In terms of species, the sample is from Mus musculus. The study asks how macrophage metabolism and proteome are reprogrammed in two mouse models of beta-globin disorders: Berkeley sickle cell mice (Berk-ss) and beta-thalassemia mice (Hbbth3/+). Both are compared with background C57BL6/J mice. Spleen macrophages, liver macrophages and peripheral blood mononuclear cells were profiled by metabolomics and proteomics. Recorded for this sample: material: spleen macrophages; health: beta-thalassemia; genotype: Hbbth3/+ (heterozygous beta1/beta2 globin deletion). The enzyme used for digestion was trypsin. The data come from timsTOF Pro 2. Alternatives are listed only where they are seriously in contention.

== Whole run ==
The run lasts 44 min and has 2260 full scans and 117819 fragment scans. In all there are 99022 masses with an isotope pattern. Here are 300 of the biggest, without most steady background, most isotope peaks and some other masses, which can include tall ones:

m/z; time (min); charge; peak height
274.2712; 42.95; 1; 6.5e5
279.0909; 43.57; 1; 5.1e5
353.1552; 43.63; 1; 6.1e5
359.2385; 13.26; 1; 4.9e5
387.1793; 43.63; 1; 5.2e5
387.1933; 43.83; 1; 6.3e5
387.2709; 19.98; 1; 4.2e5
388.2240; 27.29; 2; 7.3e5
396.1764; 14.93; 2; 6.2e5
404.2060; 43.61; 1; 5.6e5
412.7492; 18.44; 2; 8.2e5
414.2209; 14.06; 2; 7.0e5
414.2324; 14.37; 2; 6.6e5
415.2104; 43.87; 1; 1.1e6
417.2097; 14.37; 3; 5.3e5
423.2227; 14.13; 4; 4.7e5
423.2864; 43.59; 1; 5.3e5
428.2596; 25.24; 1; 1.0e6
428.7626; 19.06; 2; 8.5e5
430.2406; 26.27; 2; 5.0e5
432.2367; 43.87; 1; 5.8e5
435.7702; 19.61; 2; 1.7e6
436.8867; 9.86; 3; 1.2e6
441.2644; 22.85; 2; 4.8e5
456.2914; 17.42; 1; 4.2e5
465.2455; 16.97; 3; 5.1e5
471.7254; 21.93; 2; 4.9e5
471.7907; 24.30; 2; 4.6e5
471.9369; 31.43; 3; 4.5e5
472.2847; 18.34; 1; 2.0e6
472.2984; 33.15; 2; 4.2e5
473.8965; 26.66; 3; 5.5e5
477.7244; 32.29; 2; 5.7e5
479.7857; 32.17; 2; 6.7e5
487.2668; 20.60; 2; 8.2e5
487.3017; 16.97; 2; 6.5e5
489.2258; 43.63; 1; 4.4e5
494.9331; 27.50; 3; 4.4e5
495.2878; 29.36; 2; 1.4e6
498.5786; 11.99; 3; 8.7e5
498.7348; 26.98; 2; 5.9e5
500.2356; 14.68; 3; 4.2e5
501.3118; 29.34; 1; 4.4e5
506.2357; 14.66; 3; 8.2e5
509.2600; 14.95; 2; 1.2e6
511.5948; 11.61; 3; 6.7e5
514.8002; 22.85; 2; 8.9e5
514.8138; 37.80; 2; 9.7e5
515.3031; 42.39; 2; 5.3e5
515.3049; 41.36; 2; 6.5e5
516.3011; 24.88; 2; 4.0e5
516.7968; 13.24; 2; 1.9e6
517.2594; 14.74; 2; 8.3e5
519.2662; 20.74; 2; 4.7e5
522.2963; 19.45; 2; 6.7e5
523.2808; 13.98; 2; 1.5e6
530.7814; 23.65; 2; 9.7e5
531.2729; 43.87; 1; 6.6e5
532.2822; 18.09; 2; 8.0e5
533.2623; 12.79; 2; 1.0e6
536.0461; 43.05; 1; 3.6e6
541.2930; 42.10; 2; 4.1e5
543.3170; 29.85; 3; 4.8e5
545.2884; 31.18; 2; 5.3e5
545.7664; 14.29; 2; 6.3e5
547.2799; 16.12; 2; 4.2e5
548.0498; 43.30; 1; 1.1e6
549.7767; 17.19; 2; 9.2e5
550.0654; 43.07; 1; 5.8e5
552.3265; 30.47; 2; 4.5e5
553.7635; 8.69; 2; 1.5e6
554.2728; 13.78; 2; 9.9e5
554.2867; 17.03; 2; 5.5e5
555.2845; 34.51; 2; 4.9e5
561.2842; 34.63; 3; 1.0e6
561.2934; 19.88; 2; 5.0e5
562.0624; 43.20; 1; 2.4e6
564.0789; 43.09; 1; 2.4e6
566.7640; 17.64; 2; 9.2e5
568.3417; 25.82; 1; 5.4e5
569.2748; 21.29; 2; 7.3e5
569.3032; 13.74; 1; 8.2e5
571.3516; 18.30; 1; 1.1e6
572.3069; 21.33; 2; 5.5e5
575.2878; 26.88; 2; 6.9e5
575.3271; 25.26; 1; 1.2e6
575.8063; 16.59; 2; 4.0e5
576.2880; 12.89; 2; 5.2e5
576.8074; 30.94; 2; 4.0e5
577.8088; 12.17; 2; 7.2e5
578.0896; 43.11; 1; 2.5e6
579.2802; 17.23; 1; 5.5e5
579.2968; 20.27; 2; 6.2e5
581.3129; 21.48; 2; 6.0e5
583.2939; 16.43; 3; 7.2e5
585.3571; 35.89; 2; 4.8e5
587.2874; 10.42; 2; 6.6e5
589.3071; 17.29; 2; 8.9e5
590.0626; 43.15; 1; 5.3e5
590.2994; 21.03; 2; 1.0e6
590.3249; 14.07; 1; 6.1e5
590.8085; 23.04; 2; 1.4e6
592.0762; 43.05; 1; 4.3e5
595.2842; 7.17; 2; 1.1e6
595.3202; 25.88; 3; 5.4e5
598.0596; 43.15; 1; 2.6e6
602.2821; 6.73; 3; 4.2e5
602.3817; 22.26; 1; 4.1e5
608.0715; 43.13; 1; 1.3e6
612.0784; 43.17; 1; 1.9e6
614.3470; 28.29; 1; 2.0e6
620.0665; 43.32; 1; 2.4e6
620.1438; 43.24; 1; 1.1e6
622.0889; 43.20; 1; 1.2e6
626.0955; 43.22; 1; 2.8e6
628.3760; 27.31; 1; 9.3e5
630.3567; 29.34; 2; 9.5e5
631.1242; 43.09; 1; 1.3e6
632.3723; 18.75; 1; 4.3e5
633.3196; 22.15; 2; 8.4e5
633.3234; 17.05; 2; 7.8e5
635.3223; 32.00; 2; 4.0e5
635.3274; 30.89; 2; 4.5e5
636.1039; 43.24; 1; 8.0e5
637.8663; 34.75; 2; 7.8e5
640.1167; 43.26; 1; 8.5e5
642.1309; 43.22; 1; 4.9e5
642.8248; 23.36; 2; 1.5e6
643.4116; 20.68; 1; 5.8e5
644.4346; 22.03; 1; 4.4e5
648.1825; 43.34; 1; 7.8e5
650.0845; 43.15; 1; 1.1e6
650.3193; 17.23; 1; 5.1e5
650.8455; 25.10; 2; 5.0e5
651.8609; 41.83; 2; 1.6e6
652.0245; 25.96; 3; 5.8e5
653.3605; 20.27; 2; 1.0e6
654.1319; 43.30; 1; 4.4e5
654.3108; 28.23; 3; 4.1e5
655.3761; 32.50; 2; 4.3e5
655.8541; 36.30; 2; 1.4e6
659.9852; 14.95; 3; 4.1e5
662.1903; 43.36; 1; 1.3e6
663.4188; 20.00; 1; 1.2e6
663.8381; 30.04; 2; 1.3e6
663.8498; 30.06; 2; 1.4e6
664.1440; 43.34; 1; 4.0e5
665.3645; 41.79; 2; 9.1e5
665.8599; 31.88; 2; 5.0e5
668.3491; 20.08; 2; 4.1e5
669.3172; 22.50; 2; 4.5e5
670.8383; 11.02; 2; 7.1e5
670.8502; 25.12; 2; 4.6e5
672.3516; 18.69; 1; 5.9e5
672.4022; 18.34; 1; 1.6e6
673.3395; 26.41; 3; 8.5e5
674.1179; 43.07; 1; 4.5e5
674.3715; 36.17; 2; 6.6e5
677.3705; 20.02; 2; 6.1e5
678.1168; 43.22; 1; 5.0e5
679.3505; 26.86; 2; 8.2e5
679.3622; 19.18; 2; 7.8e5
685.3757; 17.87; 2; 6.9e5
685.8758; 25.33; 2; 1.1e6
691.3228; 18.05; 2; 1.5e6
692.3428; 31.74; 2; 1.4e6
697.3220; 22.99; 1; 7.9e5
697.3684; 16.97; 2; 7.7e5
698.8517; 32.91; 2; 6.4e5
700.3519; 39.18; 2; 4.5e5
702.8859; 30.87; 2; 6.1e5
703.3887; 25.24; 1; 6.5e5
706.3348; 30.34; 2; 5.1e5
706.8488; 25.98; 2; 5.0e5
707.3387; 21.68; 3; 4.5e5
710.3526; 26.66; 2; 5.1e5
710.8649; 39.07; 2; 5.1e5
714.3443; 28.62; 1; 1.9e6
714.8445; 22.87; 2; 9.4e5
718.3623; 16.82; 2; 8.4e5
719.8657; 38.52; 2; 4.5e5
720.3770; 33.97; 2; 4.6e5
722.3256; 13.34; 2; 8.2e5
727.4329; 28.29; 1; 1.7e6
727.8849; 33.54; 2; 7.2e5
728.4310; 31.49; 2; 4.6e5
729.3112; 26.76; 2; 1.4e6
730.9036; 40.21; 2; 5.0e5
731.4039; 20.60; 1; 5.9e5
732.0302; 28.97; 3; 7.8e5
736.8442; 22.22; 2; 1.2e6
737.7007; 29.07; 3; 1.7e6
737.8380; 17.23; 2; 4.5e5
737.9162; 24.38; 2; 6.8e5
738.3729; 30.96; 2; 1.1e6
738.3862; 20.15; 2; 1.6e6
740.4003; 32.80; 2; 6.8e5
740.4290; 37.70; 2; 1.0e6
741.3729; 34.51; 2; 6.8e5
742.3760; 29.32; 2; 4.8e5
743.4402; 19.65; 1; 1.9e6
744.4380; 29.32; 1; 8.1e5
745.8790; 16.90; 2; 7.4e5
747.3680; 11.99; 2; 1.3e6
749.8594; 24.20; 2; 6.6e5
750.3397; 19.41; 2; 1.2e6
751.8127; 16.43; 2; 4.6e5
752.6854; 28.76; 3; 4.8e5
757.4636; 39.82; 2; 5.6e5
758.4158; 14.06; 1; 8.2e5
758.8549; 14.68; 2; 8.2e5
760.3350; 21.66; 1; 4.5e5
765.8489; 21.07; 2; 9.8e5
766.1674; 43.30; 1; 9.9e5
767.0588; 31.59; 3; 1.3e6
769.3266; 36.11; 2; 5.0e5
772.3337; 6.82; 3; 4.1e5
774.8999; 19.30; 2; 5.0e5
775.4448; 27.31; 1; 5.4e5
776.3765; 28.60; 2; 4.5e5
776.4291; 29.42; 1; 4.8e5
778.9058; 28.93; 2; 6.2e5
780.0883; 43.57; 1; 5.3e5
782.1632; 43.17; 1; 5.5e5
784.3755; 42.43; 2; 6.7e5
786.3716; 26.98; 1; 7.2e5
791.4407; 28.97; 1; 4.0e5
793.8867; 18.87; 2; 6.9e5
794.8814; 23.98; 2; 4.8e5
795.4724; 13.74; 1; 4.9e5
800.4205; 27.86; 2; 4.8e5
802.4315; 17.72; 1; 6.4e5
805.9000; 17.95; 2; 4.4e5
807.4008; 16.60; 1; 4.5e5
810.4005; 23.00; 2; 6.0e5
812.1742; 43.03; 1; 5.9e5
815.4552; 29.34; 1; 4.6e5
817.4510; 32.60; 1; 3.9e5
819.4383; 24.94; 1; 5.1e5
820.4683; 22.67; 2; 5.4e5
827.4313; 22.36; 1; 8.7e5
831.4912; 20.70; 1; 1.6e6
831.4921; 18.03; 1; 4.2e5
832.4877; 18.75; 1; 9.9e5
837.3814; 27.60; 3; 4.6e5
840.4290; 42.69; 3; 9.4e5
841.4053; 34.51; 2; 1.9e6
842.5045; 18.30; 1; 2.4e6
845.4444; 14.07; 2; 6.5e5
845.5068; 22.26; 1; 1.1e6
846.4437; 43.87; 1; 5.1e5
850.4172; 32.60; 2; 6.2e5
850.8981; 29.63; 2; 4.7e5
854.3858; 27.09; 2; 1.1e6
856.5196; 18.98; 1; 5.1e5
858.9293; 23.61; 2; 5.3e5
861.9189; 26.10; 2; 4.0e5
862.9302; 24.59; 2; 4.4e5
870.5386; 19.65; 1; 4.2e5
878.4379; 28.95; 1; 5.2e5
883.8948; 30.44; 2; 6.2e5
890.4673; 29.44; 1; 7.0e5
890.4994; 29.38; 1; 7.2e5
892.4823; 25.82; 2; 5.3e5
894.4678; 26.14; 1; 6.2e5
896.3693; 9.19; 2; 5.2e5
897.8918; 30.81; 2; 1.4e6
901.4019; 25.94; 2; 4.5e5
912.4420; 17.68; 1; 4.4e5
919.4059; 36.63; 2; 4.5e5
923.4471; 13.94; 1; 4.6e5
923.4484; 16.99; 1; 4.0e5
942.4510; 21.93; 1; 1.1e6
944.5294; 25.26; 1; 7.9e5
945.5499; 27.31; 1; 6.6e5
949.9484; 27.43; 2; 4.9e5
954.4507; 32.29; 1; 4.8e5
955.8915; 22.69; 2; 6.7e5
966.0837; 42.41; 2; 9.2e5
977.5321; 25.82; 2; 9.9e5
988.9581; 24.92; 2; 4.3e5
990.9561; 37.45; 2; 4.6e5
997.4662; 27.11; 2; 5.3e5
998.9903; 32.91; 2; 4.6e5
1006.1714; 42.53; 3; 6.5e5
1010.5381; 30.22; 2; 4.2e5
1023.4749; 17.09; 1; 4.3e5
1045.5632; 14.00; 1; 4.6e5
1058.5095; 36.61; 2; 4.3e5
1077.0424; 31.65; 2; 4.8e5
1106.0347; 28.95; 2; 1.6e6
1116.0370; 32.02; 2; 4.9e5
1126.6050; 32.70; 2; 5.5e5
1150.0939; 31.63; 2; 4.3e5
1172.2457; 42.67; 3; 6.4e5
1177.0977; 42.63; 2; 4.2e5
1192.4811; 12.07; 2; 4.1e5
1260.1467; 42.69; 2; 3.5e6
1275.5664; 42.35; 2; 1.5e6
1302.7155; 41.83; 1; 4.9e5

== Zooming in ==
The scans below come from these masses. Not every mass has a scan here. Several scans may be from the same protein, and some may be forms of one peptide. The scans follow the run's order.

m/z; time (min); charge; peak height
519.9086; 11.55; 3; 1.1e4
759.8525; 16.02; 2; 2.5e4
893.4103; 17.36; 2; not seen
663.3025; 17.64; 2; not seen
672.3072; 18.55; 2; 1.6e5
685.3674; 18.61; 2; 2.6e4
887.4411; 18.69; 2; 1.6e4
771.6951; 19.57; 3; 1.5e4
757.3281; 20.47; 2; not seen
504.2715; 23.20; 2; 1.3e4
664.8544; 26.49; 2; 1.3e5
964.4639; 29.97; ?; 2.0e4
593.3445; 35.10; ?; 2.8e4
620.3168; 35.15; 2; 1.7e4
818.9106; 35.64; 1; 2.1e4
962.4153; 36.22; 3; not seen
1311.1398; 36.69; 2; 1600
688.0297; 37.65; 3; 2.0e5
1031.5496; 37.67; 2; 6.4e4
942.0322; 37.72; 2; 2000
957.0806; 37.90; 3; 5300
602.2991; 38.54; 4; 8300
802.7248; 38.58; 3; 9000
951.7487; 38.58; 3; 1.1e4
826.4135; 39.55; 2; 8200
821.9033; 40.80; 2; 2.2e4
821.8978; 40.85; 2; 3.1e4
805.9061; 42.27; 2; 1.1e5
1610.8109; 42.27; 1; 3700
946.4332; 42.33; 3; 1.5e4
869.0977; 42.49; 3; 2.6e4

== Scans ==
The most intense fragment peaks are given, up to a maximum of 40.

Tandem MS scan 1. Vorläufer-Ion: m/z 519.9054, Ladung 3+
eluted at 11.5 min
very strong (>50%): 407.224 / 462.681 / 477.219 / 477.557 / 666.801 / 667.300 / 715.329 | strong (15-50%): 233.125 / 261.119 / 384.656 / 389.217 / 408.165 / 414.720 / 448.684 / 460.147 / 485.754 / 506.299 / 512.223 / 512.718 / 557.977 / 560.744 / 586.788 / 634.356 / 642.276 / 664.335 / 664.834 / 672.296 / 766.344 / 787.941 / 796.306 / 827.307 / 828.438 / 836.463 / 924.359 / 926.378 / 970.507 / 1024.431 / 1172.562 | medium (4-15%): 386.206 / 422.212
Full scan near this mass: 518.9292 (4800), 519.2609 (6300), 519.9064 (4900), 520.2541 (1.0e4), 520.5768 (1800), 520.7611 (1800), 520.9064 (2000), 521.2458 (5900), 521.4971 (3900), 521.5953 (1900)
Interpreted peaks:
  407.224 y(3)
  506.299 y(4)
  634.356 y(5)
  386.206 y(6)²⁺
  828.438 y(7)
  414.720 y(7)²⁺
  970.507 y(9)
  485.754 y(9)²⁺
  1172.562 y(11)
  586.788 y(11)²⁺
  666.801 y(12)²⁺
  715.329 y(13)²⁺
  477.219 y(13)³⁺
  924.359 b(10)
  462.681 b(10)²⁺
  389.217 y(3)-H2O
  422.212 int GHQV
  460.147 int PC(+57.02)SD
  477.557 y(13)³⁺ 13C
  667.300 y(12)²⁺ 13C
Interpretation: GAPC(+57.02)SDAAGHQVPYK, probability 99%
Source protein: Di-N-acetylchitobiase (Ctbs, Q8R242)

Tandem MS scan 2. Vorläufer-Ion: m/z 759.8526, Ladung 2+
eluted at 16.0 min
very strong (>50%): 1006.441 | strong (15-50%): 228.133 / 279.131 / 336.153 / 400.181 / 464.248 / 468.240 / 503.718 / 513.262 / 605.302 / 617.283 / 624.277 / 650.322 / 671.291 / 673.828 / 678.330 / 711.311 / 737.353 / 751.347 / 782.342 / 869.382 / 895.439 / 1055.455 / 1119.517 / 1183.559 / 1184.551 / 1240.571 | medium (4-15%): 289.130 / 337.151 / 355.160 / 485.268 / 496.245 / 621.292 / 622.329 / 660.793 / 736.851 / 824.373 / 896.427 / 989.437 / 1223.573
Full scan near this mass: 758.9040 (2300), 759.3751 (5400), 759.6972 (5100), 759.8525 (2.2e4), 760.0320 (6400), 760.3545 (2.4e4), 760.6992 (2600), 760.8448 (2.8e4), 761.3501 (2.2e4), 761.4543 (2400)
Interpreted peaks:
  279.131 y(2)
  336.153 y(3)
  464.248 y(4)
  624.277 y(5)
  711.311 y(6)
  782.342 y(7)
  869.382 y(8)
  1006.441 y(9)
  503.718 y(9)²⁺
  1119.517 y(10)
  617.283 y(11)²⁺
  673.828 y(12)²⁺
  400.181 b(4)
  513.262 b(5)
  650.322 b(6)
  737.353 b(7)
  1055.455 b(10)
  1183.559 b(11)
  1240.571 b(12)
  496.245 b(5)-NH3
  660.793 b(13)-NH3²⁺
  485.268 a(5)
  622.329 a(6)
  751.347 precursor-NH3²⁺
  228.133 int LN
  289.130 int C(+57.02)K
Interpretation: GDLNIHSASC(+57.02)KGPY, probability 99%
Source protein: Chitinase-like protein 3 (Chil3, O35744)

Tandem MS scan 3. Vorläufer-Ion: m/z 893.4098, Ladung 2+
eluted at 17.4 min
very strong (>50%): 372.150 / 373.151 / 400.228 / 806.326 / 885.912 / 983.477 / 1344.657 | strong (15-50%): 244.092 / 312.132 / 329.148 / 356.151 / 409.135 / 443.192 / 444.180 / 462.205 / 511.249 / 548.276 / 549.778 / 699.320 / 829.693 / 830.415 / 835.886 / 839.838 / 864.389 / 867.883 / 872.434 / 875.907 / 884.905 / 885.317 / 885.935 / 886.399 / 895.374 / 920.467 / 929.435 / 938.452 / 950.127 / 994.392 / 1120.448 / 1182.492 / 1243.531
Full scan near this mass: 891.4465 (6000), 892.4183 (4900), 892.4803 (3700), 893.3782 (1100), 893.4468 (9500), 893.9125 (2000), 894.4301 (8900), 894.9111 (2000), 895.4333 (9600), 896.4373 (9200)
Interpreted peaks:
  400.228 y(4)
  920.467 y(8)
  835.886 y(14)²⁺
  244.092 b(2)
  372.150 b(3)
  443.192 b(4)
  699.320 y(12)-NH3²⁺
  884.905 precursor-NH3²⁺
Interpretation: DQQAPYYNYKDPAGR, probability 90%
Source protein: Di-N-acetylchitobiase (Ctbs, Q8R242)

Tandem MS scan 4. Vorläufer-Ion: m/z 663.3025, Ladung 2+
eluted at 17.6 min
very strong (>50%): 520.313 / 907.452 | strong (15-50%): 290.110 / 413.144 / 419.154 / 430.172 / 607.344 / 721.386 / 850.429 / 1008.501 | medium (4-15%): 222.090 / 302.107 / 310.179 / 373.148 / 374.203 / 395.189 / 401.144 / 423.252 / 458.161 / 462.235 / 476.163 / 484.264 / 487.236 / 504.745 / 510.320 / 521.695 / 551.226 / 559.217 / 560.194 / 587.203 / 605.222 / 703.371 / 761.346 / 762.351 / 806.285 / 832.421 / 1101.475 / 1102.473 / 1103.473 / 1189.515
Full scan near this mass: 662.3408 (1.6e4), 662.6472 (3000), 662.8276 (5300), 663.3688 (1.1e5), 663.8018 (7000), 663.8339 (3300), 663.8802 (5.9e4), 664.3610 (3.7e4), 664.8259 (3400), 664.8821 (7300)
Interpreted peaks:
  310.179 y(2)
  520.313 y(4)
  607.344 y(5)
  721.386 y(6)
  850.429 y(7)
  907.452 y(8)
  1008.501 y(9)
  504.745 y(9)²⁺
  419.154 b(4)
  605.222 b(6)
  806.285 b(8)
  703.371 y(6)-H2O
  832.421 y(7)-H2O
  401.144 b(4)-H2O
  458.161 b(5)-H2O
  587.203 b(6)-H2O
  290.110 a(3)
Interpretation: D(-18.01)GYTGENSPLYK, probability 85%
Source protein: Chitinase-like protein 3 (Chil3, O35744)

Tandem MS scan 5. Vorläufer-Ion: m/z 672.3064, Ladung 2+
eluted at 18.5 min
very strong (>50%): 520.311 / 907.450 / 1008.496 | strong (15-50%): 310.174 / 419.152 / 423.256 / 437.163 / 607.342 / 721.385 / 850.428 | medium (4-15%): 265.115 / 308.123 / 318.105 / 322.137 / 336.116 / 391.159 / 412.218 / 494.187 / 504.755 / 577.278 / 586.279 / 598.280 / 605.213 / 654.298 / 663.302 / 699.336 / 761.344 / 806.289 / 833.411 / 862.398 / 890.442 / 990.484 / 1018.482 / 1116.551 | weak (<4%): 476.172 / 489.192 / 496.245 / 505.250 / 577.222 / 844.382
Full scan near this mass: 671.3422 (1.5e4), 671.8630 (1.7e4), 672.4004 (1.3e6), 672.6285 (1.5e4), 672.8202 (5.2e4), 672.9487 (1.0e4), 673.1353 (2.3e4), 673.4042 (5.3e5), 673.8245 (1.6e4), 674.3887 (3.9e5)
Compared with scan 4, the neutral mass is about 18.01 Da heavier. Recurring here: that scan's y(2), y(4), y(5), y(6), y(7), y(8), y(9) and y(9)²⁺. Shifted by that mass: that scan's b(4) to 437.163.
Interpreted peaks:
  310.174 y(2)
  423.256 y(3)
  520.311 y(4)
  607.342 y(5)
  721.385 y(6)
  850.428 y(7)
  907.450 y(8)
  1008.496 y(9)
  504.755 y(9)²⁺
  586.279 y(10)²⁺
  336.116 b(3)
  437.163 b(4)
  494.187 b(5)
  833.411 y(7)-NH3
  990.484 y(9)-H2O
  577.278 y(10)-H2O²⁺
  318.105 b(3)-H2O
  419.152 b(4)-H2O
  476.172 b(5)-H2O
  605.213 b(6)-H2O
  806.289 b(8)-H2O
  308.123 a(3)
  663.302 precursor-H2O²⁺
  265.115 int YT
  322.137 int GYT
  412.218 int NSPL
Interpretation: DGYTGENSPLYK, probability 99%
Source protein: Chitinase-like protein 3 (Chil3, O35744)

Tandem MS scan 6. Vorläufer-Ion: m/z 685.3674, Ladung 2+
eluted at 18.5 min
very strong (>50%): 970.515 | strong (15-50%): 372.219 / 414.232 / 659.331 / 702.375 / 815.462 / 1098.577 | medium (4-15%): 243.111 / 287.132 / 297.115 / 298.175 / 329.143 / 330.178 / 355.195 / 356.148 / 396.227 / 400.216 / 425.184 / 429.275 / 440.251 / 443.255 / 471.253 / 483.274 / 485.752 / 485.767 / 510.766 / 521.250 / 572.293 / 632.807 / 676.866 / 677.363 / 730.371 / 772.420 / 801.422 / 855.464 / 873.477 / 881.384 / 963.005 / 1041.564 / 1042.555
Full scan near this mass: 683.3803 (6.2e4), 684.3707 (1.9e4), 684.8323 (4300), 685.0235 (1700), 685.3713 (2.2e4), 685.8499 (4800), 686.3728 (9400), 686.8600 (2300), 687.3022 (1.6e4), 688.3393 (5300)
Interpreted peaks:
  414.232 y(4)
  471.253 y(5)
  572.293 y(6)
  659.331 y(7)
  772.420 y(8)
  873.477 y(9)
  970.515 y(10)
  485.767 y(10)²⁺
  1041.564 y(11)
  1098.577 y(12)
  400.216 b(5)
  855.464 y(9)-H2O
  676.866 precursor-NH3²⁺
  677.363 precursor-NH3²⁺ 13C
Interpretation: TGIGAPTISTGPP(+15.99)GK, probability 70%
Source protein: Chitinase-like protein 3 (Chil3, O35744), if the peptide is right

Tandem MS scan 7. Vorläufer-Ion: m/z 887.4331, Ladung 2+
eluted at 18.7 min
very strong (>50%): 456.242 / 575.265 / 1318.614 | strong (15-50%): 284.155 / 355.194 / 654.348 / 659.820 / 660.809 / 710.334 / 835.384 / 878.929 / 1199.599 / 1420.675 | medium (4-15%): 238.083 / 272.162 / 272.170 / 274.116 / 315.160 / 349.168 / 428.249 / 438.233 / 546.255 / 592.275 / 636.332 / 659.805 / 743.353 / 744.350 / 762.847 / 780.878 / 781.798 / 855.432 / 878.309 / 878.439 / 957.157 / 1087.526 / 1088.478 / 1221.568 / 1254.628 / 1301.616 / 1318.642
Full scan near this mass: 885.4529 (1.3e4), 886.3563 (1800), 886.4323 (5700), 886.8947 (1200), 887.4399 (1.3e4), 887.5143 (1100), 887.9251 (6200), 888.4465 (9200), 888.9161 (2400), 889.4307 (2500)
Interpreted peaks:
  349.168 y(3)
  575.265 y(5)
  1221.568 y(11)
  1318.614 y(12)
  659.820 y(12)²⁺
  710.334 y(13)²⁺
  284.155 b(3)
  355.194 b(4)
  456.242 b(5)
  654.348 b(7)
  1199.599 b(12)
  1301.616 y(12)-NH3
  438.233 b(5)-H2O
  636.332 b(7)-H2O
  428.249 a(5)
  855.432 precursor-CH4SO²⁺
  878.439 precursor-H2O²⁺
  878.929 precursor-NH3²⁺
  546.255 int PTM(+15.99)SL
Interpretation: SPVATPTPTM(+15.99)SLPEDSK, probability 90%
Source protein: Lipopolysaccharide-binding protein (Lbp, Q61805)

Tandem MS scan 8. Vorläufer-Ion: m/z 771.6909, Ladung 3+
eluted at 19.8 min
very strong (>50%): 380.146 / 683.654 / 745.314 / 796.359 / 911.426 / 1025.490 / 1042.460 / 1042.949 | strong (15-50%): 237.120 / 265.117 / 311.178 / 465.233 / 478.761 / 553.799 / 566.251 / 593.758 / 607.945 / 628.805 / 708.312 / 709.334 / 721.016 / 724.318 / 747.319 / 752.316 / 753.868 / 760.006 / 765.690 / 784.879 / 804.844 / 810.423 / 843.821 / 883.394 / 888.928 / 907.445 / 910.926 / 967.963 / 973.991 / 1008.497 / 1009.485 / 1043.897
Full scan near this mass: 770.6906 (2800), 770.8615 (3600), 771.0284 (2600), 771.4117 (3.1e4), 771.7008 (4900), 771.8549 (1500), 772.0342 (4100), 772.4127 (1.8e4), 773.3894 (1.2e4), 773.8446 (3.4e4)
Interpreted peaks:
  907.445 y(8)
  1008.497 y(9)
  784.879 y(14)²⁺
  910.926 y(16)²⁺
  683.654 y(18)³⁺
  265.117 b(2)
  380.146 b(3)
  745.314 b(6)
  237.120 a(2)
  765.690 precursor-H2O³⁺
Interpretation: TYDLHDPKDGYTGENSPLYK, probability 90%
Source protein: Chitinase-like protein 3 (Chil3, O35744)

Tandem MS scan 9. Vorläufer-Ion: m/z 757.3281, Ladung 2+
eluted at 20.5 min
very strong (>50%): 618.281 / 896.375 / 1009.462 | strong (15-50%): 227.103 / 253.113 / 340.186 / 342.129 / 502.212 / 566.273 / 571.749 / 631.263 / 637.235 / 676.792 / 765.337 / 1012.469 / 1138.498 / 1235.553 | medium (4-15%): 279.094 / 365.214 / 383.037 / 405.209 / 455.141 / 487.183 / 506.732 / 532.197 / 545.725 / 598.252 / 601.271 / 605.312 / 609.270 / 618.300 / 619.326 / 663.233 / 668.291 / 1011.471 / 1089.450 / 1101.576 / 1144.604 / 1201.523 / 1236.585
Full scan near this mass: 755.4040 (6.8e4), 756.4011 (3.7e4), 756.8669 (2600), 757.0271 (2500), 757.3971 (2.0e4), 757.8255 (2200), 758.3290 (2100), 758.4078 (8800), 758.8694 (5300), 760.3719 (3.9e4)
Interpreted peaks:
  605.312 y(5)
  765.337 y(6)
  896.375 y(7)
  1009.462 y(8)
  1138.498 y(9)
  1235.553 y(10)
  279.094 b(2)
  618.281 b(5)
  609.270 y(10)-H2O²⁺
  487.183 b(4)-H2O
  227.103 int PE
  340.186 int PEL
  342.129 int DPE
  455.141 int MC(+57.02)Y
  532.197 int C(+57.02)YAH
  631.263 int PELMC(+57.02)
Interpretation: YDPELMC(+57.02)YAHSK, probability 99%
Source protein: Di-N-acetylchitobiase (Ctbs, Q8R242)

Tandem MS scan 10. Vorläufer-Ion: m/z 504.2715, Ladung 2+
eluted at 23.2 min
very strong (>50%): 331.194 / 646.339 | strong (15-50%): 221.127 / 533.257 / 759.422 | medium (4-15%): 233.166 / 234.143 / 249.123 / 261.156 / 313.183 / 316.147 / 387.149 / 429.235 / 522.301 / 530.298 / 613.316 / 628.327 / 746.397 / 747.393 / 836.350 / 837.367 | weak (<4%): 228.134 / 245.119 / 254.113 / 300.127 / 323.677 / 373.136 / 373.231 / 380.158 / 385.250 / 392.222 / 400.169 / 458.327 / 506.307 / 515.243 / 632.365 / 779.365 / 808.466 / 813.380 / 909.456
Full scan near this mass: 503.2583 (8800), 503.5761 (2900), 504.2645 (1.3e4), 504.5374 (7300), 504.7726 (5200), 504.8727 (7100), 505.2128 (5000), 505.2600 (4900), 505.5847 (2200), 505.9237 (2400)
Interpreted peaks:
  234.143 y(2)
  331.194 y(3)
  533.257 y(5)
  646.339 y(6)
  323.677 y(6)²⁺
  759.422 y(7)
  249.123 b(2)
  313.183 y(3)-H2O
  515.243 y(5)-H2O
  628.327 y(6)-H2O
  221.127 a(2)
  316.147 int LSD
  387.149 int SDPS
  429.235 int ILSD
Interpretation: TFILSDPSK, probability 99%
Source protein: Chitinase-like protein 3 (Chil3, O35744) (or a close relative)

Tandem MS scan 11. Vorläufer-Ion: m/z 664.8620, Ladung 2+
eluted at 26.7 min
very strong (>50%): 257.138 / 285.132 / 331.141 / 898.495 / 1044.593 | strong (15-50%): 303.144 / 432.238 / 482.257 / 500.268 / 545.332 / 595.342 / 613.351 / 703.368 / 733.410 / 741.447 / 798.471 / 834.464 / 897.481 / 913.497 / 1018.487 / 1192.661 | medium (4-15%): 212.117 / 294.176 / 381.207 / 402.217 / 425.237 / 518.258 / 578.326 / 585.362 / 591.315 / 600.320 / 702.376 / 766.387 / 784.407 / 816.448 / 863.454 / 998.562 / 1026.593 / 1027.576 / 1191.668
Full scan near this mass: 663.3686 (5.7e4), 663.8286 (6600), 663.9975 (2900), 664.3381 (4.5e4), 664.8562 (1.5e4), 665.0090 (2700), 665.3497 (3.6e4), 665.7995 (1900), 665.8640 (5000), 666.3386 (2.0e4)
Interpreted peaks:
  432.238 y(4)
  545.332 y(5)
  733.410 y(7)
  834.464 y(8)
  1044.593 y(10)
  1191.668 y(11)
  285.132 b(2)
  784.407 b(7)
  897.481 b(8)
  816.448 y(8)-H2O
  1026.593 y(10)-H2O
  1027.576 y(10)-NH3
  766.387 b(7)-H2O
  257.138 a(2)
  500.268 int PLTST
  1192.661 y(11) 13C
Interpretation: HFPLTSTLKGDL, probability 99%
Source protein: Chitinase-like protein 3 (Chil3, O35744)

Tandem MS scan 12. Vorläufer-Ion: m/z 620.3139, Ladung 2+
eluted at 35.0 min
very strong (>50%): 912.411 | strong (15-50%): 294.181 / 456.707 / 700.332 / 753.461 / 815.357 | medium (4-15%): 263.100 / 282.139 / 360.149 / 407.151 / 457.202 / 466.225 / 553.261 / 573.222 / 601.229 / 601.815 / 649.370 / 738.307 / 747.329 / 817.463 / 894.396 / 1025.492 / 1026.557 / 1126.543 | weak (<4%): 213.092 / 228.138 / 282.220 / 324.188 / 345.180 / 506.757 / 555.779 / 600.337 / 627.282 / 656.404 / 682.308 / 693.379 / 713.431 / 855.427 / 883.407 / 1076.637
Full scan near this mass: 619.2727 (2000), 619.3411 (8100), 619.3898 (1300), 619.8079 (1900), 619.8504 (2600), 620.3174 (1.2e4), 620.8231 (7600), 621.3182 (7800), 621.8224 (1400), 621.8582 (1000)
Interpreted peaks:
  294.181 y(2)
  466.225 y(4)
  553.261 y(5)
  700.332 y(6)
  815.357 y(7)
  912.411 y(8)
  456.707 y(8)²⁺
  1025.492 y(9)
  1126.543 y(10)
  894.396 y(8)-H2O
  263.100 int DF
Interpretation: ITLPDFSGDFK, probability 99%
Source protein: Lipopolysaccharide-binding protein (Lbp, Q61805)

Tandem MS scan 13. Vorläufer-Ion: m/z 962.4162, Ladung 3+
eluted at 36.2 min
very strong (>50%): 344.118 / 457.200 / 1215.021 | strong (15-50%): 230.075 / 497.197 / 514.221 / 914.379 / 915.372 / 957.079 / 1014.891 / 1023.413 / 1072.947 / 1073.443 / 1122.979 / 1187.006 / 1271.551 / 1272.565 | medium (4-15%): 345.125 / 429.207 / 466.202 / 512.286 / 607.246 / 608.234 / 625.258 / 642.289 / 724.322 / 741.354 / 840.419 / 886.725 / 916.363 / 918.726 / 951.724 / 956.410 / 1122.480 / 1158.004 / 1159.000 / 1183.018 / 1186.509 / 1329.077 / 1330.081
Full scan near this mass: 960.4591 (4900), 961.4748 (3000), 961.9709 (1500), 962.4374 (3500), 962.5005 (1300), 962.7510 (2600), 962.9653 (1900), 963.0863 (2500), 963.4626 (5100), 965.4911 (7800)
Interpreted peaks:
  914.379 y(15)²⁺
  1023.413 y(16)²⁺
  1072.947 y(17)²⁺
  1122.480 y(18)²⁺
  1158.004 y(19)²⁺
  1186.509 y(20)²⁺
  1215.021 y(21)²⁺
  1271.551 y(22)²⁺
  230.075 b(2)
  344.118 b(3)
  457.200 b(4)
  514.221 b(5)
  642.289 b(7)
  741.354 b(8)
  840.419 b(9)
  1014.891 y(16)-NH3²⁺
  1183.018 y(21)-CH4SO²⁺
  497.197 b(5)-NH3
  625.258 b(7)-NH3
  724.322 b(8)-NH3
  429.207 a(4)
  956.410 precursor-H2O³⁺
  1073.443 y(17)²⁺ 13C
  1187.006 y(20)²⁺ 13C
Interpretation: DNNLGGAVVW(+31.99)PLDM(+15.99)DDFSGSFC(+57.02)HQR, probability 35%
Source protein: Chitinase-like protein 3 (Chil3, O35744), if the peptide is right

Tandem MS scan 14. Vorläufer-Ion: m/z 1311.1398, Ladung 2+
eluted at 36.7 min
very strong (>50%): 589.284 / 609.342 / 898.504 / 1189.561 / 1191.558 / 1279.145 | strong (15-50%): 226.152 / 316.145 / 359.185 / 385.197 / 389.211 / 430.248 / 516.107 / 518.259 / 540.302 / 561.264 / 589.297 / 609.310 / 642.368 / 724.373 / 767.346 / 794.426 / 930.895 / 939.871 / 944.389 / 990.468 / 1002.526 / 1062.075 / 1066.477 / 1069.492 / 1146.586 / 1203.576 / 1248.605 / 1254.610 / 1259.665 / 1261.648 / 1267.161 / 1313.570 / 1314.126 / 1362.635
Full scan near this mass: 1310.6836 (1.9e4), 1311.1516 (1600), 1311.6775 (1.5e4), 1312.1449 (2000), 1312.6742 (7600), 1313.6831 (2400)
Interpreted peaks:
  609.342 y(5)
  724.373 y(6)
  1362.635 y(11)
  1254.610 y(21)²⁺
  540.302 b(5)
  1146.586 b(10)
  1259.665 b(11)
  1189.561 b(20)²⁺
Interpretation: IPELSQSLDYIQVM(+15.99)TYDLHDPK, probability 90%
Source protein: Chitinase-like protein 3 (Chil3, O35744) (or a close relative)

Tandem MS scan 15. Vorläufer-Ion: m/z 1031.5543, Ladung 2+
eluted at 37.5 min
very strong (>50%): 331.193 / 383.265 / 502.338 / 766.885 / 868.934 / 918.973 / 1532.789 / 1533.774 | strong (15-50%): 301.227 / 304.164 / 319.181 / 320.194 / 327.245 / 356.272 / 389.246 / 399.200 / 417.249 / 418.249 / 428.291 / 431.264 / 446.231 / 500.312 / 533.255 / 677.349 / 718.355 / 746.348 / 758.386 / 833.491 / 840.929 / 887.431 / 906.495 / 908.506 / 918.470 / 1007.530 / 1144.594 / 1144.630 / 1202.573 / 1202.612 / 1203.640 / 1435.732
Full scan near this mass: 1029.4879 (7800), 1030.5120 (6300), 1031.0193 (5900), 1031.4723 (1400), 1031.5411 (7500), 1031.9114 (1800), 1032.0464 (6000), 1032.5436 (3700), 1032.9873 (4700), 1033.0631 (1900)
Interpreted peaks:
  331.193 y(3)
  446.231 y(4)
  533.255 y(5)
  906.495 y(8)
  1007.530 y(9)
  1144.594 y(10)
  1435.732 y(13)
  718.355 y(13)²⁺
  1532.789 y(14)
  766.885 y(14)²⁺
  868.934 y(16)²⁺
  918.470 y(17)²⁺
  383.265 b(4)
  758.386 y(14)-NH3²⁺
  304.164 int VGF
  417.249 int IVGF
Interpretation: LIVGFPAYGHTFILSDPSK, probability 99%
Source protein: Chitinase-like protein 3 (Chil3, O35744) (or a close relative)

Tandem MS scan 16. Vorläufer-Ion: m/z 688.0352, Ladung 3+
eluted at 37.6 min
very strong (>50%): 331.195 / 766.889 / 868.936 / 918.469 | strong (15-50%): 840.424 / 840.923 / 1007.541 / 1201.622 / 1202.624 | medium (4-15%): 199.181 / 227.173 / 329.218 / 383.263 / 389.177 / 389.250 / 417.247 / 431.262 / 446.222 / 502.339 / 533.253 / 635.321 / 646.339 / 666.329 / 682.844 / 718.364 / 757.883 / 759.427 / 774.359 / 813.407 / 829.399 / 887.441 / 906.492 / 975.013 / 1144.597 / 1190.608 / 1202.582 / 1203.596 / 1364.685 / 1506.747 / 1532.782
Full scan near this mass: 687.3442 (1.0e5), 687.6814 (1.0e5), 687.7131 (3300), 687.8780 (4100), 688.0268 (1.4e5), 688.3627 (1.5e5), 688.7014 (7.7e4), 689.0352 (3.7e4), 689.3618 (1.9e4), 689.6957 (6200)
Same neutral mass as scan 15, at another charge and at about the same time. Shared peaks include that scan's y(8), y(9), y(10), y(13)²⁺, y(14), y(14)²⁺, y(16)²⁺ and y(17)²⁺.
Interpreted peaks:
  331.195 y(3)
  446.222 y(4)
  533.253 y(5)
  646.339 y(6)
  759.427 y(7)
  906.492 y(8)
  1007.541 y(9)
  1144.597 y(10)
  1201.622 y(11)
  1364.685 y(12)
  682.844 y(12)²⁺
  718.364 y(13)²⁺
  1532.782 y(14)
  766.889 y(14)²⁺
  840.424 y(15)²⁺
  868.936 y(16)²⁺
  918.469 y(17)²⁺
  975.013 y(18)²⁺
  227.173 b(2)
  383.263 b(4)
  757.883 y(14)-H2O²⁺
  199.181 a(2)
  417.247 int IVGF
  840.923 y(15)²⁺ 13C
  1202.624 y(11) 13C
Interpretation: LIVGFPAYGHTFILSDPSK, probability 99%
Source protein: Chitinase-like protein 3 (Chil3, O35744) (or a close relative)

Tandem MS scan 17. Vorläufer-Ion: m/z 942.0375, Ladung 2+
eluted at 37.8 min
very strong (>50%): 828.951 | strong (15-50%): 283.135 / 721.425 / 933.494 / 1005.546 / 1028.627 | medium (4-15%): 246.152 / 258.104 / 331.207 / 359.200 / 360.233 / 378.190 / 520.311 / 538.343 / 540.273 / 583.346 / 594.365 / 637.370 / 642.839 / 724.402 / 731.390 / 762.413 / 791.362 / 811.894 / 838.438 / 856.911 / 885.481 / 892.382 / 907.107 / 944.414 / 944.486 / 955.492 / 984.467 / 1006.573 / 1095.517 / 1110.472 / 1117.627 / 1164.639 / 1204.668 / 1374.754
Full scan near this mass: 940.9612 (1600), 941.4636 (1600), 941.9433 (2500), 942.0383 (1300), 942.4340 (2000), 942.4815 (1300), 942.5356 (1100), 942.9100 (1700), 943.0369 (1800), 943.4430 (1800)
Interpreted peaks:
  331.207 y(3)
  933.494 y(9)
  1117.627 y(11)
  1204.668 y(12)
  1374.754 y(14)
  828.951 y(17)²⁺
  885.481 y(18)²⁺
  540.273 int PGQGLS
Interpretation: LLPGQGLSLAISDSSIGVR, probability 90%
Source protein: Lipopolysaccharide-binding protein (Lbp, Q61805)

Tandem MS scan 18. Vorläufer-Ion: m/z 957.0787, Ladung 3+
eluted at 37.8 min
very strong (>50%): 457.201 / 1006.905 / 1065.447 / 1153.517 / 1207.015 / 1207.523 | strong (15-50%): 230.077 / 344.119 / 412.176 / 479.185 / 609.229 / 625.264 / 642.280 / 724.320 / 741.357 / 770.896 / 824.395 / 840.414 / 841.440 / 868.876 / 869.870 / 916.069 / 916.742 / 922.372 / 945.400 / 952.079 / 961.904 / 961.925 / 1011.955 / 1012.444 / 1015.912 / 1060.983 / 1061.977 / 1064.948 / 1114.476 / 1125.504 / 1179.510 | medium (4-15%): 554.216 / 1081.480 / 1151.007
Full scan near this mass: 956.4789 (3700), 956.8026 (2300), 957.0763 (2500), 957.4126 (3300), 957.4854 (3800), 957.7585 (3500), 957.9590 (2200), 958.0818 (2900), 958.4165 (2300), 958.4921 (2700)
Interpreted peaks:
  1125.504 y(9)
  922.372 y(15)²⁺
  1064.948 y(17)²⁺
  1114.476 y(18)²⁺
  1207.015 y(21)²⁺
  230.077 b(2)
  344.119 b(3)
  457.201 b(4)
  642.280 b(7)
  741.357 b(8)
  840.414 b(9)
  1006.905 y(16)-NH3²⁺
  554.216 b(6)-NH3
  625.264 b(7)-NH3
  724.320 b(8)-NH3
  1065.447 y(17)²⁺ 13C
  1207.523 y(21)²⁺ 13C
Interpretation: DNNLGGAVVWP(+15.99)LDM(+15.99)DDFSGSFC(+57.02)HQR, probability 30%
Source protein: Chitinase-like protein 3 (Chil3, O35744), if the peptide is right

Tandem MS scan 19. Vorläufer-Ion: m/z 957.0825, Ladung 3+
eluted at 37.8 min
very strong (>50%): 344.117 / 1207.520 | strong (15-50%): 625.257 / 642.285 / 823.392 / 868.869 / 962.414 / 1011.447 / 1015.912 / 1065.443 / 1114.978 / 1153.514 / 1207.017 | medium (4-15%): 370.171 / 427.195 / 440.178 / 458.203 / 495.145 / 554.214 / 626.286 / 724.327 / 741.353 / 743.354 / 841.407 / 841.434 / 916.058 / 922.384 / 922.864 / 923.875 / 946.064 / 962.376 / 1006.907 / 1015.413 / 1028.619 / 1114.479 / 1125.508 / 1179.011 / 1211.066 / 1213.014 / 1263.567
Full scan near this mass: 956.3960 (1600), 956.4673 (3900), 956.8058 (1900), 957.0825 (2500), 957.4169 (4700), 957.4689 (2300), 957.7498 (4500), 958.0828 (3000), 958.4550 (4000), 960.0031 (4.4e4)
Interpreted peaks:
  1125.508 y(9)
  922.384 y(15)²⁺
  1015.413 y(16)²⁺
  1114.479 y(18)²⁺
  1207.017 y(21)²⁺
  1263.567 y(22)²⁺
  344.117 b(3)
  642.285 b(7)
  741.353 b(8)
  1006.907 y(16)-NH3²⁺
  440.178 b(4)-NH3
  554.214 b(6)-NH3
  625.257 b(7)-NH3
  724.327 b(8)-NH3
  823.392 b(9)-NH3
  1015.912 y(16)²⁺ 13C
Interpretation: DNNLGGAVVWPLDM(+31.99)DDFSGSFC(+57.02)HQR, probability 30% or DNNLGGAVVW(+31.99)PLDMDDFSGSFC(+57.02)HQR, probability 5%
The peaks do not settle the modification site.
Source protein: Chitinase-like protein 3 (Chil3, O35744), if the peptide is right

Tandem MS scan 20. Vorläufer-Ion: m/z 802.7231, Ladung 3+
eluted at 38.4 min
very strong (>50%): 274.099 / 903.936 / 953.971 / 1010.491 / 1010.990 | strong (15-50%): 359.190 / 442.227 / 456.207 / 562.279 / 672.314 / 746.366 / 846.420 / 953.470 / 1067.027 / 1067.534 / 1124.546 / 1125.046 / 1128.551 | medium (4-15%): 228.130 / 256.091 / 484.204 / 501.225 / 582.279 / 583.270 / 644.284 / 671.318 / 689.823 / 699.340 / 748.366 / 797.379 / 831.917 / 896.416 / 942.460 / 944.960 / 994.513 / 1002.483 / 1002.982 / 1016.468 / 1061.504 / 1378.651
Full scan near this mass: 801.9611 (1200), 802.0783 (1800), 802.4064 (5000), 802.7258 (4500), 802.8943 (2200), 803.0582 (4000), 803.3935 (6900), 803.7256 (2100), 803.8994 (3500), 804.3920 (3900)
Interpreted peaks:
  562.279 y(6)
  699.340 y(7)
  942.460 y(9)
  1128.551 y(10)
  1378.651 y(12)
  689.823 y(12)²⁺
  746.366 y(13)²⁺
  846.420 y(15)²⁺
  903.936 y(16)²⁺
  953.470 y(17)²⁺
  1010.491 y(18)²⁺
  1067.027 y(19)²⁺
  1124.546 y(20)²⁺
  274.099 b(3)
  501.225 b(5)
  944.960 y(17)-NH3²⁺
  256.091 b(3)-H2O
  484.204 b(5)-NH3
  582.279 b(6)-H2O
  583.270 b(6)-NH3
  442.227 int DLNV
  953.971 y(17)²⁺ 13C
  1010.990 y(18)²⁺ 13C
  1067.534 y(19)²⁺ 13C
  1125.046 y(20)²⁺ 13C
Interpretation: SADLNVDSIISYWKDHGAASEK, probability 99%
Source protein: Chitinase-like protein 3 (Chil3, O35744)

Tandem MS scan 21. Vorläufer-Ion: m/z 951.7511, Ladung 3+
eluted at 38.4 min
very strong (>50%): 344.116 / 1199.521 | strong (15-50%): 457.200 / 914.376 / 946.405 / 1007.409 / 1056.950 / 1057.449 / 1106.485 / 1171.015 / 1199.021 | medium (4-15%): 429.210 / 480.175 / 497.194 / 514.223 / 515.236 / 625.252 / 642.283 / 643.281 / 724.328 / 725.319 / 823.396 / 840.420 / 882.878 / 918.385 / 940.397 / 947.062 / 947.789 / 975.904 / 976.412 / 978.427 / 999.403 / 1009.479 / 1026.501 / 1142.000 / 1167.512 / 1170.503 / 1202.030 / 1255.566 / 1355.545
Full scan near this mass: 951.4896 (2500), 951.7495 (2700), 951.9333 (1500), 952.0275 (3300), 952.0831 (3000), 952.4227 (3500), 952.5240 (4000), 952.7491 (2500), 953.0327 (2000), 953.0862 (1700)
Interpreted peaks:
  978.427 y(8)
  1355.545 y(11)
  914.376 y(15)²⁺
  1007.409 y(16)²⁺
  1056.950 y(17)²⁺
  1106.485 y(18)²⁺
  1142.000 y(19)²⁺
  1170.503 y(20)²⁺
  1199.021 y(21)²⁺
  1255.566 y(22)²⁺
  344.116 b(3)
  457.200 b(4)
  514.223 b(5)
  642.283 b(7)
  840.420 b(9)
  1026.501 b(10)
  497.194 b(5)-NH3
  625.252 b(7)-NH3
  724.328 b(8)-NH3
  823.396 b(9)-NH3
  1009.479 b(10)-NH3
  429.210 a(4)
  1057.449 y(17)²⁺ 13C
  1171.015 y(20)²⁺ 13C
  1199.521 y(21)²⁺ 13C
Interpretation: DNNLGGAVVWPLDM(+15.99)DDFSGSFC(+57.02)HQR, probability 90%
Source protein: Chitinase-like protein 3 (Chil3, O35744)

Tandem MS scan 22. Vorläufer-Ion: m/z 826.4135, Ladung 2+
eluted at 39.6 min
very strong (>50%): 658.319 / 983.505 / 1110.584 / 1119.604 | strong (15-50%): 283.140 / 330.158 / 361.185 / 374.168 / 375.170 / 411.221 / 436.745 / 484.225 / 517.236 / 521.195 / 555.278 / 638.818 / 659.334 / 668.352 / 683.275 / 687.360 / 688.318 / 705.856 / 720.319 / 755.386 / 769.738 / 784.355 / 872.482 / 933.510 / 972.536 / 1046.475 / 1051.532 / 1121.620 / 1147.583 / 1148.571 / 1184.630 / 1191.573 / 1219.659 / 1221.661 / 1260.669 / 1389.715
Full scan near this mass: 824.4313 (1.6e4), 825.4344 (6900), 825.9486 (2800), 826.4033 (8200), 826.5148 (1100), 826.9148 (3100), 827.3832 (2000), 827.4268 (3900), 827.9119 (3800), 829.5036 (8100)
Interpreted peaks:
  784.355 y(6)
  668.352 b(6)
  755.386 b(7)
  983.505 b(9)
  375.170 y(3)-H2O
Interpretation: IPELSQSLDYIQVM(+15.99), probability 70%
Source protein: Chitinase-like protein 3 (Chil3, O35744) (or a close relative), if the peptide is right

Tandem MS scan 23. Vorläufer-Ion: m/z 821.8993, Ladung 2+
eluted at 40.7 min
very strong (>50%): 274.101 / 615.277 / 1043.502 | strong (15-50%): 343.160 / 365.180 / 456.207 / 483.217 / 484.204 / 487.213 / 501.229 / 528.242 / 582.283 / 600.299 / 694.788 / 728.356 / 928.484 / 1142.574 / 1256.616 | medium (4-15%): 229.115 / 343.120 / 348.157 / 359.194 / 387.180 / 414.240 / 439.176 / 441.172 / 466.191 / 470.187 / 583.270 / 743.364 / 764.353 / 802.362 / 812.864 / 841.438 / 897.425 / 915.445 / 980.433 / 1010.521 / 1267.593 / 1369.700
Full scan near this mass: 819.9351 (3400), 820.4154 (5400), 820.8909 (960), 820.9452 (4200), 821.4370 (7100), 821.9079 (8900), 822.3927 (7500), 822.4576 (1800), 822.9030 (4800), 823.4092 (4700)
Compared with scan 20, this peptide measures about 763.36 Da lighter. Shared peaks include that scan's b(3) and b(5). Shifted by that mass: scan 20's y(10) to 365.180 (y(2) here), y(12) to 615.277 (y(4) here).
Interpreted peaks:
  365.180 y(2)
  528.242 y(3)
  615.277 y(4)
  728.356 y(5)
  841.438 y(6)
  928.484 y(7)
  1043.502 y(8)
  1142.574 y(9)
  1256.616 y(10)
  1369.700 y(11)
  274.101 b(3)
  387.180 b(4)
  501.229 b(5)
  600.299 b(6)
  802.362 b(8)
  915.445 b(9)
  348.157 y(2)-NH3
  483.217 b(5)-H2O
  484.204 b(5)-NH3
  582.283 b(6)-H2O
  583.270 b(6)-NH3
  897.425 b(9)-H2O
  1010.521 b(10)-H2O
  359.194 a(4)
  343.160 int DLN
Interpretation: SADLNVDSIISYW(+31.99)K, probability 90%
Source protein: Chitinase-like protein 3 (Chil3, O35744)

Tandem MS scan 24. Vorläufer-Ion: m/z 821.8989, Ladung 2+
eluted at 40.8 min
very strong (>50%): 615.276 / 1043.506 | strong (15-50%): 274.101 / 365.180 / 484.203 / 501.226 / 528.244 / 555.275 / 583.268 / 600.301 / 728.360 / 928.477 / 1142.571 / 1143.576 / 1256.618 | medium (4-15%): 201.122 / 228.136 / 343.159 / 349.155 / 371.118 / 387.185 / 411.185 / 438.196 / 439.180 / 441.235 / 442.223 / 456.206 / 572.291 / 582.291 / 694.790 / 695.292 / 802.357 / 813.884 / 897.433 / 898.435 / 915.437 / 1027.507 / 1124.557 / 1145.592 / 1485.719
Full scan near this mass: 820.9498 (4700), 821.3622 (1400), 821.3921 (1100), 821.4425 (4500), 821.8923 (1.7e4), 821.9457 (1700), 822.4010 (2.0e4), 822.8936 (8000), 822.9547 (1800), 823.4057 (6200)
The same precursor as scan 23 and at about the same time. The peaks in common include scan 23's y(2), y(3), y(4), y(5), y(7), y(8), y(9) and y(10).
Interpreted peaks:
  365.180 y(2)
  528.244 y(3)
  615.276 y(4)
  728.360 y(5)
  928.477 y(7)
  1043.506 y(8)
  1142.571 y(9)
  1256.618 y(10)
  274.101 b(3)
  387.185 b(4)
  501.226 b(5)
  600.301 b(6)
  802.357 b(8)
  915.437 b(9)
  1124.557 y(9)-H2O
  484.203 b(5)-NH3
  582.291 b(6)-H2O
  583.268 b(6)-NH3
  897.433 b(9)-H2O
  201.122 int SI
  343.159 int DLN
  898.435 b(9)-H2O 13C
  1143.576 y(9) 13C
Interpretation: SADLNVDSIISYW(+31.99)K, probability 90%
Source protein: Chitinase-like protein 3 (Chil3, O35744)

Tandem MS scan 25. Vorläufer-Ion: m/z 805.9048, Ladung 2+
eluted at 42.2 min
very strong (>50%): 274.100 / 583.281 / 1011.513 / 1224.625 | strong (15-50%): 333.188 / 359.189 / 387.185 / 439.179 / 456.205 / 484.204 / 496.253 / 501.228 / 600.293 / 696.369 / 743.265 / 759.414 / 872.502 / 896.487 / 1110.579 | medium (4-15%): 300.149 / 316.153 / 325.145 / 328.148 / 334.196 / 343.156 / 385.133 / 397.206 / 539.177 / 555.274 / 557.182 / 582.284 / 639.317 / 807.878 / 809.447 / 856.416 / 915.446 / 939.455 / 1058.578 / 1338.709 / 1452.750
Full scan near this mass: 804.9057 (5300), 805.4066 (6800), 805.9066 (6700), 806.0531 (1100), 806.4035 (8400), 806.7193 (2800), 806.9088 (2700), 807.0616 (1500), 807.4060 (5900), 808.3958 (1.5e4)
Compared with scan 24, the neutral mass is about 31.99 Da lighter. Shared peaks include scan 24's b(3), b(4), b(5), b(6) and b(9). Moved by the same mass: that scan's y(2) to 333.188, y(3) to 496.253, y(4) to 583.281, y(5) to 696.369, y(7) to 896.487.
Interpreted peaks:
  333.188 y(2)
  496.253 y(3)
  583.281 y(4)
  696.369 y(5)
  809.447 y(6)
  896.487 y(7)
  1011.513 y(8)
  1110.579 y(9)
  1224.625 y(10)
  1452.750 y(12)
  274.100 b(3)
  387.185 b(4)
  501.228 b(5)
  600.293 b(6)
  915.446 b(9)
  484.204 b(5)-NH3
  582.284 b(6)-H2O
  359.189 a(4)
Interpretation: SADLNVDSIISYWK, probability 99%
Source protein: Chitinase-like protein 3 (Chil3, O35744)

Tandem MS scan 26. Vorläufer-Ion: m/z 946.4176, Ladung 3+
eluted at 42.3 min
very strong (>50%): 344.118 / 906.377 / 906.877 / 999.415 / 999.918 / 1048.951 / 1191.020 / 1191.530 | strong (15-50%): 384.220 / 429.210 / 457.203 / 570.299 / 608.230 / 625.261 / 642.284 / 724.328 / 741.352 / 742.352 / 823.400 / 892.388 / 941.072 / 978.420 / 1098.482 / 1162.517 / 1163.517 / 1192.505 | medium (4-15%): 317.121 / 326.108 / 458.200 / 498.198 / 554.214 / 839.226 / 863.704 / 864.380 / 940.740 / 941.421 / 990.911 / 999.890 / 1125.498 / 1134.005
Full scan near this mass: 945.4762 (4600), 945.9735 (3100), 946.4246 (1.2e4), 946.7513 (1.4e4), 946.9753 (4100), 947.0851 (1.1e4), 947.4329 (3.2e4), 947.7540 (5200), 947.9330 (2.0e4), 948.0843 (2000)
Against scan 21, this peptide measures about 16.00 Da lighter. Shared peaks include that scan's b(3), b(4), b(7) and y(8). Moved by the same mass, divided by the ion's charge: that scan's y(15)²⁺ to 906.377, y(16)²⁺ to 999.415, y(17)²⁺ to 1048.951, y(18)²⁺ to 1098.482, y(19)²⁺ to 1134.005.
Interpreted peaks:
  978.420 y(8)
  1125.498 y(9)
  906.377 y(15)²⁺
  999.415 y(16)²⁺
  1048.951 y(17)²⁺
  1098.482 y(18)²⁺
  1134.005 y(19)²⁺
  1162.517 y(20)²⁺
  1191.020 y(21)²⁺
  344.118 b(3)
  457.203 b(4)
  642.284 b(7)
  741.352 b(8)
  990.911 y(16)-NH3²⁺
  326.108 b(3)-H2O
  554.214 b(6)-NH3
  625.261 b(7)-NH3
  724.328 b(8)-NH3
  823.400 b(9)-NH3
  429.210 a(4)
  940.740 precursor-NH3³⁺
  906.877 y(15)²⁺ 13C
  941.072 precursor-NH3³⁺ 13C
  999.918 y(16)²⁺ 13C
  1191.530 y(21)²⁺ 13C
Interpretation: DNNLGGAVVWPLDMDDFSGSFC(+57.02)HQR, probability 90%
Source protein: Chitinase-like protein 3 (Chil3, O35744)

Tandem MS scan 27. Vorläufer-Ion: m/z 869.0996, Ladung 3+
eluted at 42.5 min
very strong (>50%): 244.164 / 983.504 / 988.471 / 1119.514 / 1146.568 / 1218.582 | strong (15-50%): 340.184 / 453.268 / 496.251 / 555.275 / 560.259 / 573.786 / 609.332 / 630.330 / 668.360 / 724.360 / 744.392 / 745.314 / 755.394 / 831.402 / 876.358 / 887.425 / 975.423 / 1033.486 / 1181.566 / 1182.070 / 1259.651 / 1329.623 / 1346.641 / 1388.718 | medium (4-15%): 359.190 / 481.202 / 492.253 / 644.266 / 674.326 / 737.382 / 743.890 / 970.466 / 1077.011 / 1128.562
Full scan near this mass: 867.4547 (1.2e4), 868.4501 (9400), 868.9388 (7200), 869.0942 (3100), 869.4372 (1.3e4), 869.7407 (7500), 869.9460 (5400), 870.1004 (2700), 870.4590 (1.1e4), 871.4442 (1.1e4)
Relative to scan 14, the neutral mass is about 15.99 Da lighter. Recurring here: that scan's b(10), b(11), y(5) and y(6). Shifted by that mass, divided by the ion's charge: scan 14's b(20)²⁺ to 1181.566, y(11) to 1346.641.
Interpreted peaks:
  244.164 y(2)
  359.190 y(3)
  496.251 y(4)
  609.332 y(5)
  724.360 y(6)
  887.425 y(7)
  988.471 y(8)
  1119.514 y(9)
  560.259 y(9)²⁺
  1218.582 y(10)
  1346.641 y(11)
  1033.486 y(17)²⁺
  1077.011 y(18)²⁺
  831.402 y(21)³⁺
  340.184 b(3)
  453.268 b(4)
  668.360 b(6)
  755.394 b(7)
  983.504 b(9)
  1146.568 b(10)
  1259.651 b(11)
  1181.566 b(20)²⁺
  970.466 y(8)-H2O
  1329.623 y(11)-NH3
  737.382 b(7)-H2O
  1128.562 b(10)-H2O
  481.202 int DLHD
  555.275 int PELSQ
  1182.070 b(20)²⁺ 13C
Interpretation: IPELSQSLDYIQVMTYDLHDPK, probability 55% or PIELSQSLDYIQVMTYDLHDPK, probability 45%
Two adjacent residues could be the other way round.
Source protein: Chitinase-like protein 3 (Chil3, O35744) (or a close relative), if the peptide is right

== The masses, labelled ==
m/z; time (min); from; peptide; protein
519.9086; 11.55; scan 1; GAPC(+57.02)SDAAGHQVPYK; Ctbs
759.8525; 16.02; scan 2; GDLNIHSASC(+57.02)KGPY; Chil3
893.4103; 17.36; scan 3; DQQAPYYNYKDPAGR; Ctbs
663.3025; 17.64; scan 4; D(-18.01)GYTGENSPLYK; Chil3
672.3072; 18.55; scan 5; DGYTGENSPLYK; Chil3
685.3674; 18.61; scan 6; TGIGAPTISTGPP(+15.99)GK (uncertain); Chil3, if the peptide is right
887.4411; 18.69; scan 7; SPVATPTPTM(+15.99)SLPEDSK; Lbp
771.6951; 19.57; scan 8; TYDLHDPKDGYTGENSPLYK; Chil3
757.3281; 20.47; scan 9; YDPELMC(+57.02)YAHSK; Ctbs
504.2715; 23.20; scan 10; TFILSDPSK; Chil3 (or a close relative)
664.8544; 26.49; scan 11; HFPLTSTLKGDL; Chil3
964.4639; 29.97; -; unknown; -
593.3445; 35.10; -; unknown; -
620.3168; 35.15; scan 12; ITLPDFSGDFK; Lbp
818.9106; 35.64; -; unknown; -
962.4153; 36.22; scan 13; DNNLGGAVVW(+31.99)PLDM(+15.99)DDFSGSFC(+57.02)HQR (only a guess); Chil3, if the peptide is right
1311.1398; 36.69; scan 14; IPELSQSLDYIQVM(+15.99)TYDLHDPK; Chil3 (or a close relative)
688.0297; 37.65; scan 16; LIVGFPAYGHTFILSDPSK; Chil3 (or a close relative)
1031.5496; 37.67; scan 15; LIVGFPAYGHTFILSDPSK; Chil3 (or a close relative)
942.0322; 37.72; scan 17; LLPGQGLSLAISDSSIGVR; Lbp
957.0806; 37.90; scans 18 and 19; DNNLGGAVVWP(+15.99)LDM(+15.99)DDFSGSFC(+57.02)HQR (only a guess); Chil3, if the peptide is right
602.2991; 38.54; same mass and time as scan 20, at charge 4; SADLNVDSIISYWKDHGAASEK; Chil3
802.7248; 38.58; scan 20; SADLNVDSIISYWKDHGAASEK; Chil3
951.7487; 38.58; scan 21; DNNLGGAVVWPLDM(+15.99)DDFSGSFC(+57.02)HQR; Chil3
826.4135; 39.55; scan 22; IPELSQSLDYIQVM(+15.99) (uncertain); Chil3 (or a close relative), if the peptide is right
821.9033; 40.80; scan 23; SADLNVDSIISYW(+31.99)K; Chil3
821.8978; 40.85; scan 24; SADLNVDSIISYW(+31.99)K; Chil3
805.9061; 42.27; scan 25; SADLNVDSIISYWK; Chil3
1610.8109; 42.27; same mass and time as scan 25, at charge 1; SADLNVDSIISYWK; Chil3
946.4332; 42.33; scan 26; DNNLGGAVVWPLDMDDFSGSFC(+57.02)HQR; Chil3
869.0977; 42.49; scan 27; IPELSQSLDYIQVMTYDLHDPK (uncertain); Chil3 (or a close relative), if the peptide is right

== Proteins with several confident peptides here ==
- Scans 1, 3 and 9: 3 peptides of Di-N-acetylchitobiase (Ctbs, Q8R242). These scans cover residues 71-82, 262-276 and 294-308 of its 366 residues.
- Scans 2, 4, 5, 8, 10, 11, 14, 15, 16, 20, 21, 23, 24, 25 and 26: 10 peptides of Chitinase-like protein 3 (Chil3, O35744). These scans cover residues 197-230, 238-278 and 351-398 of its 398 residues. 3 of the peptides could also come from a close relative. Scans 6, 13, 18, 19, 22 and 27 may belong here too.
- Scans 7, 12 and 17: 3 peptides of Lipopolysaccharide-binding protein (Lbp, Q61805). These scans cover residues 57-67, 95-113 and 258-274 of its 481 residues.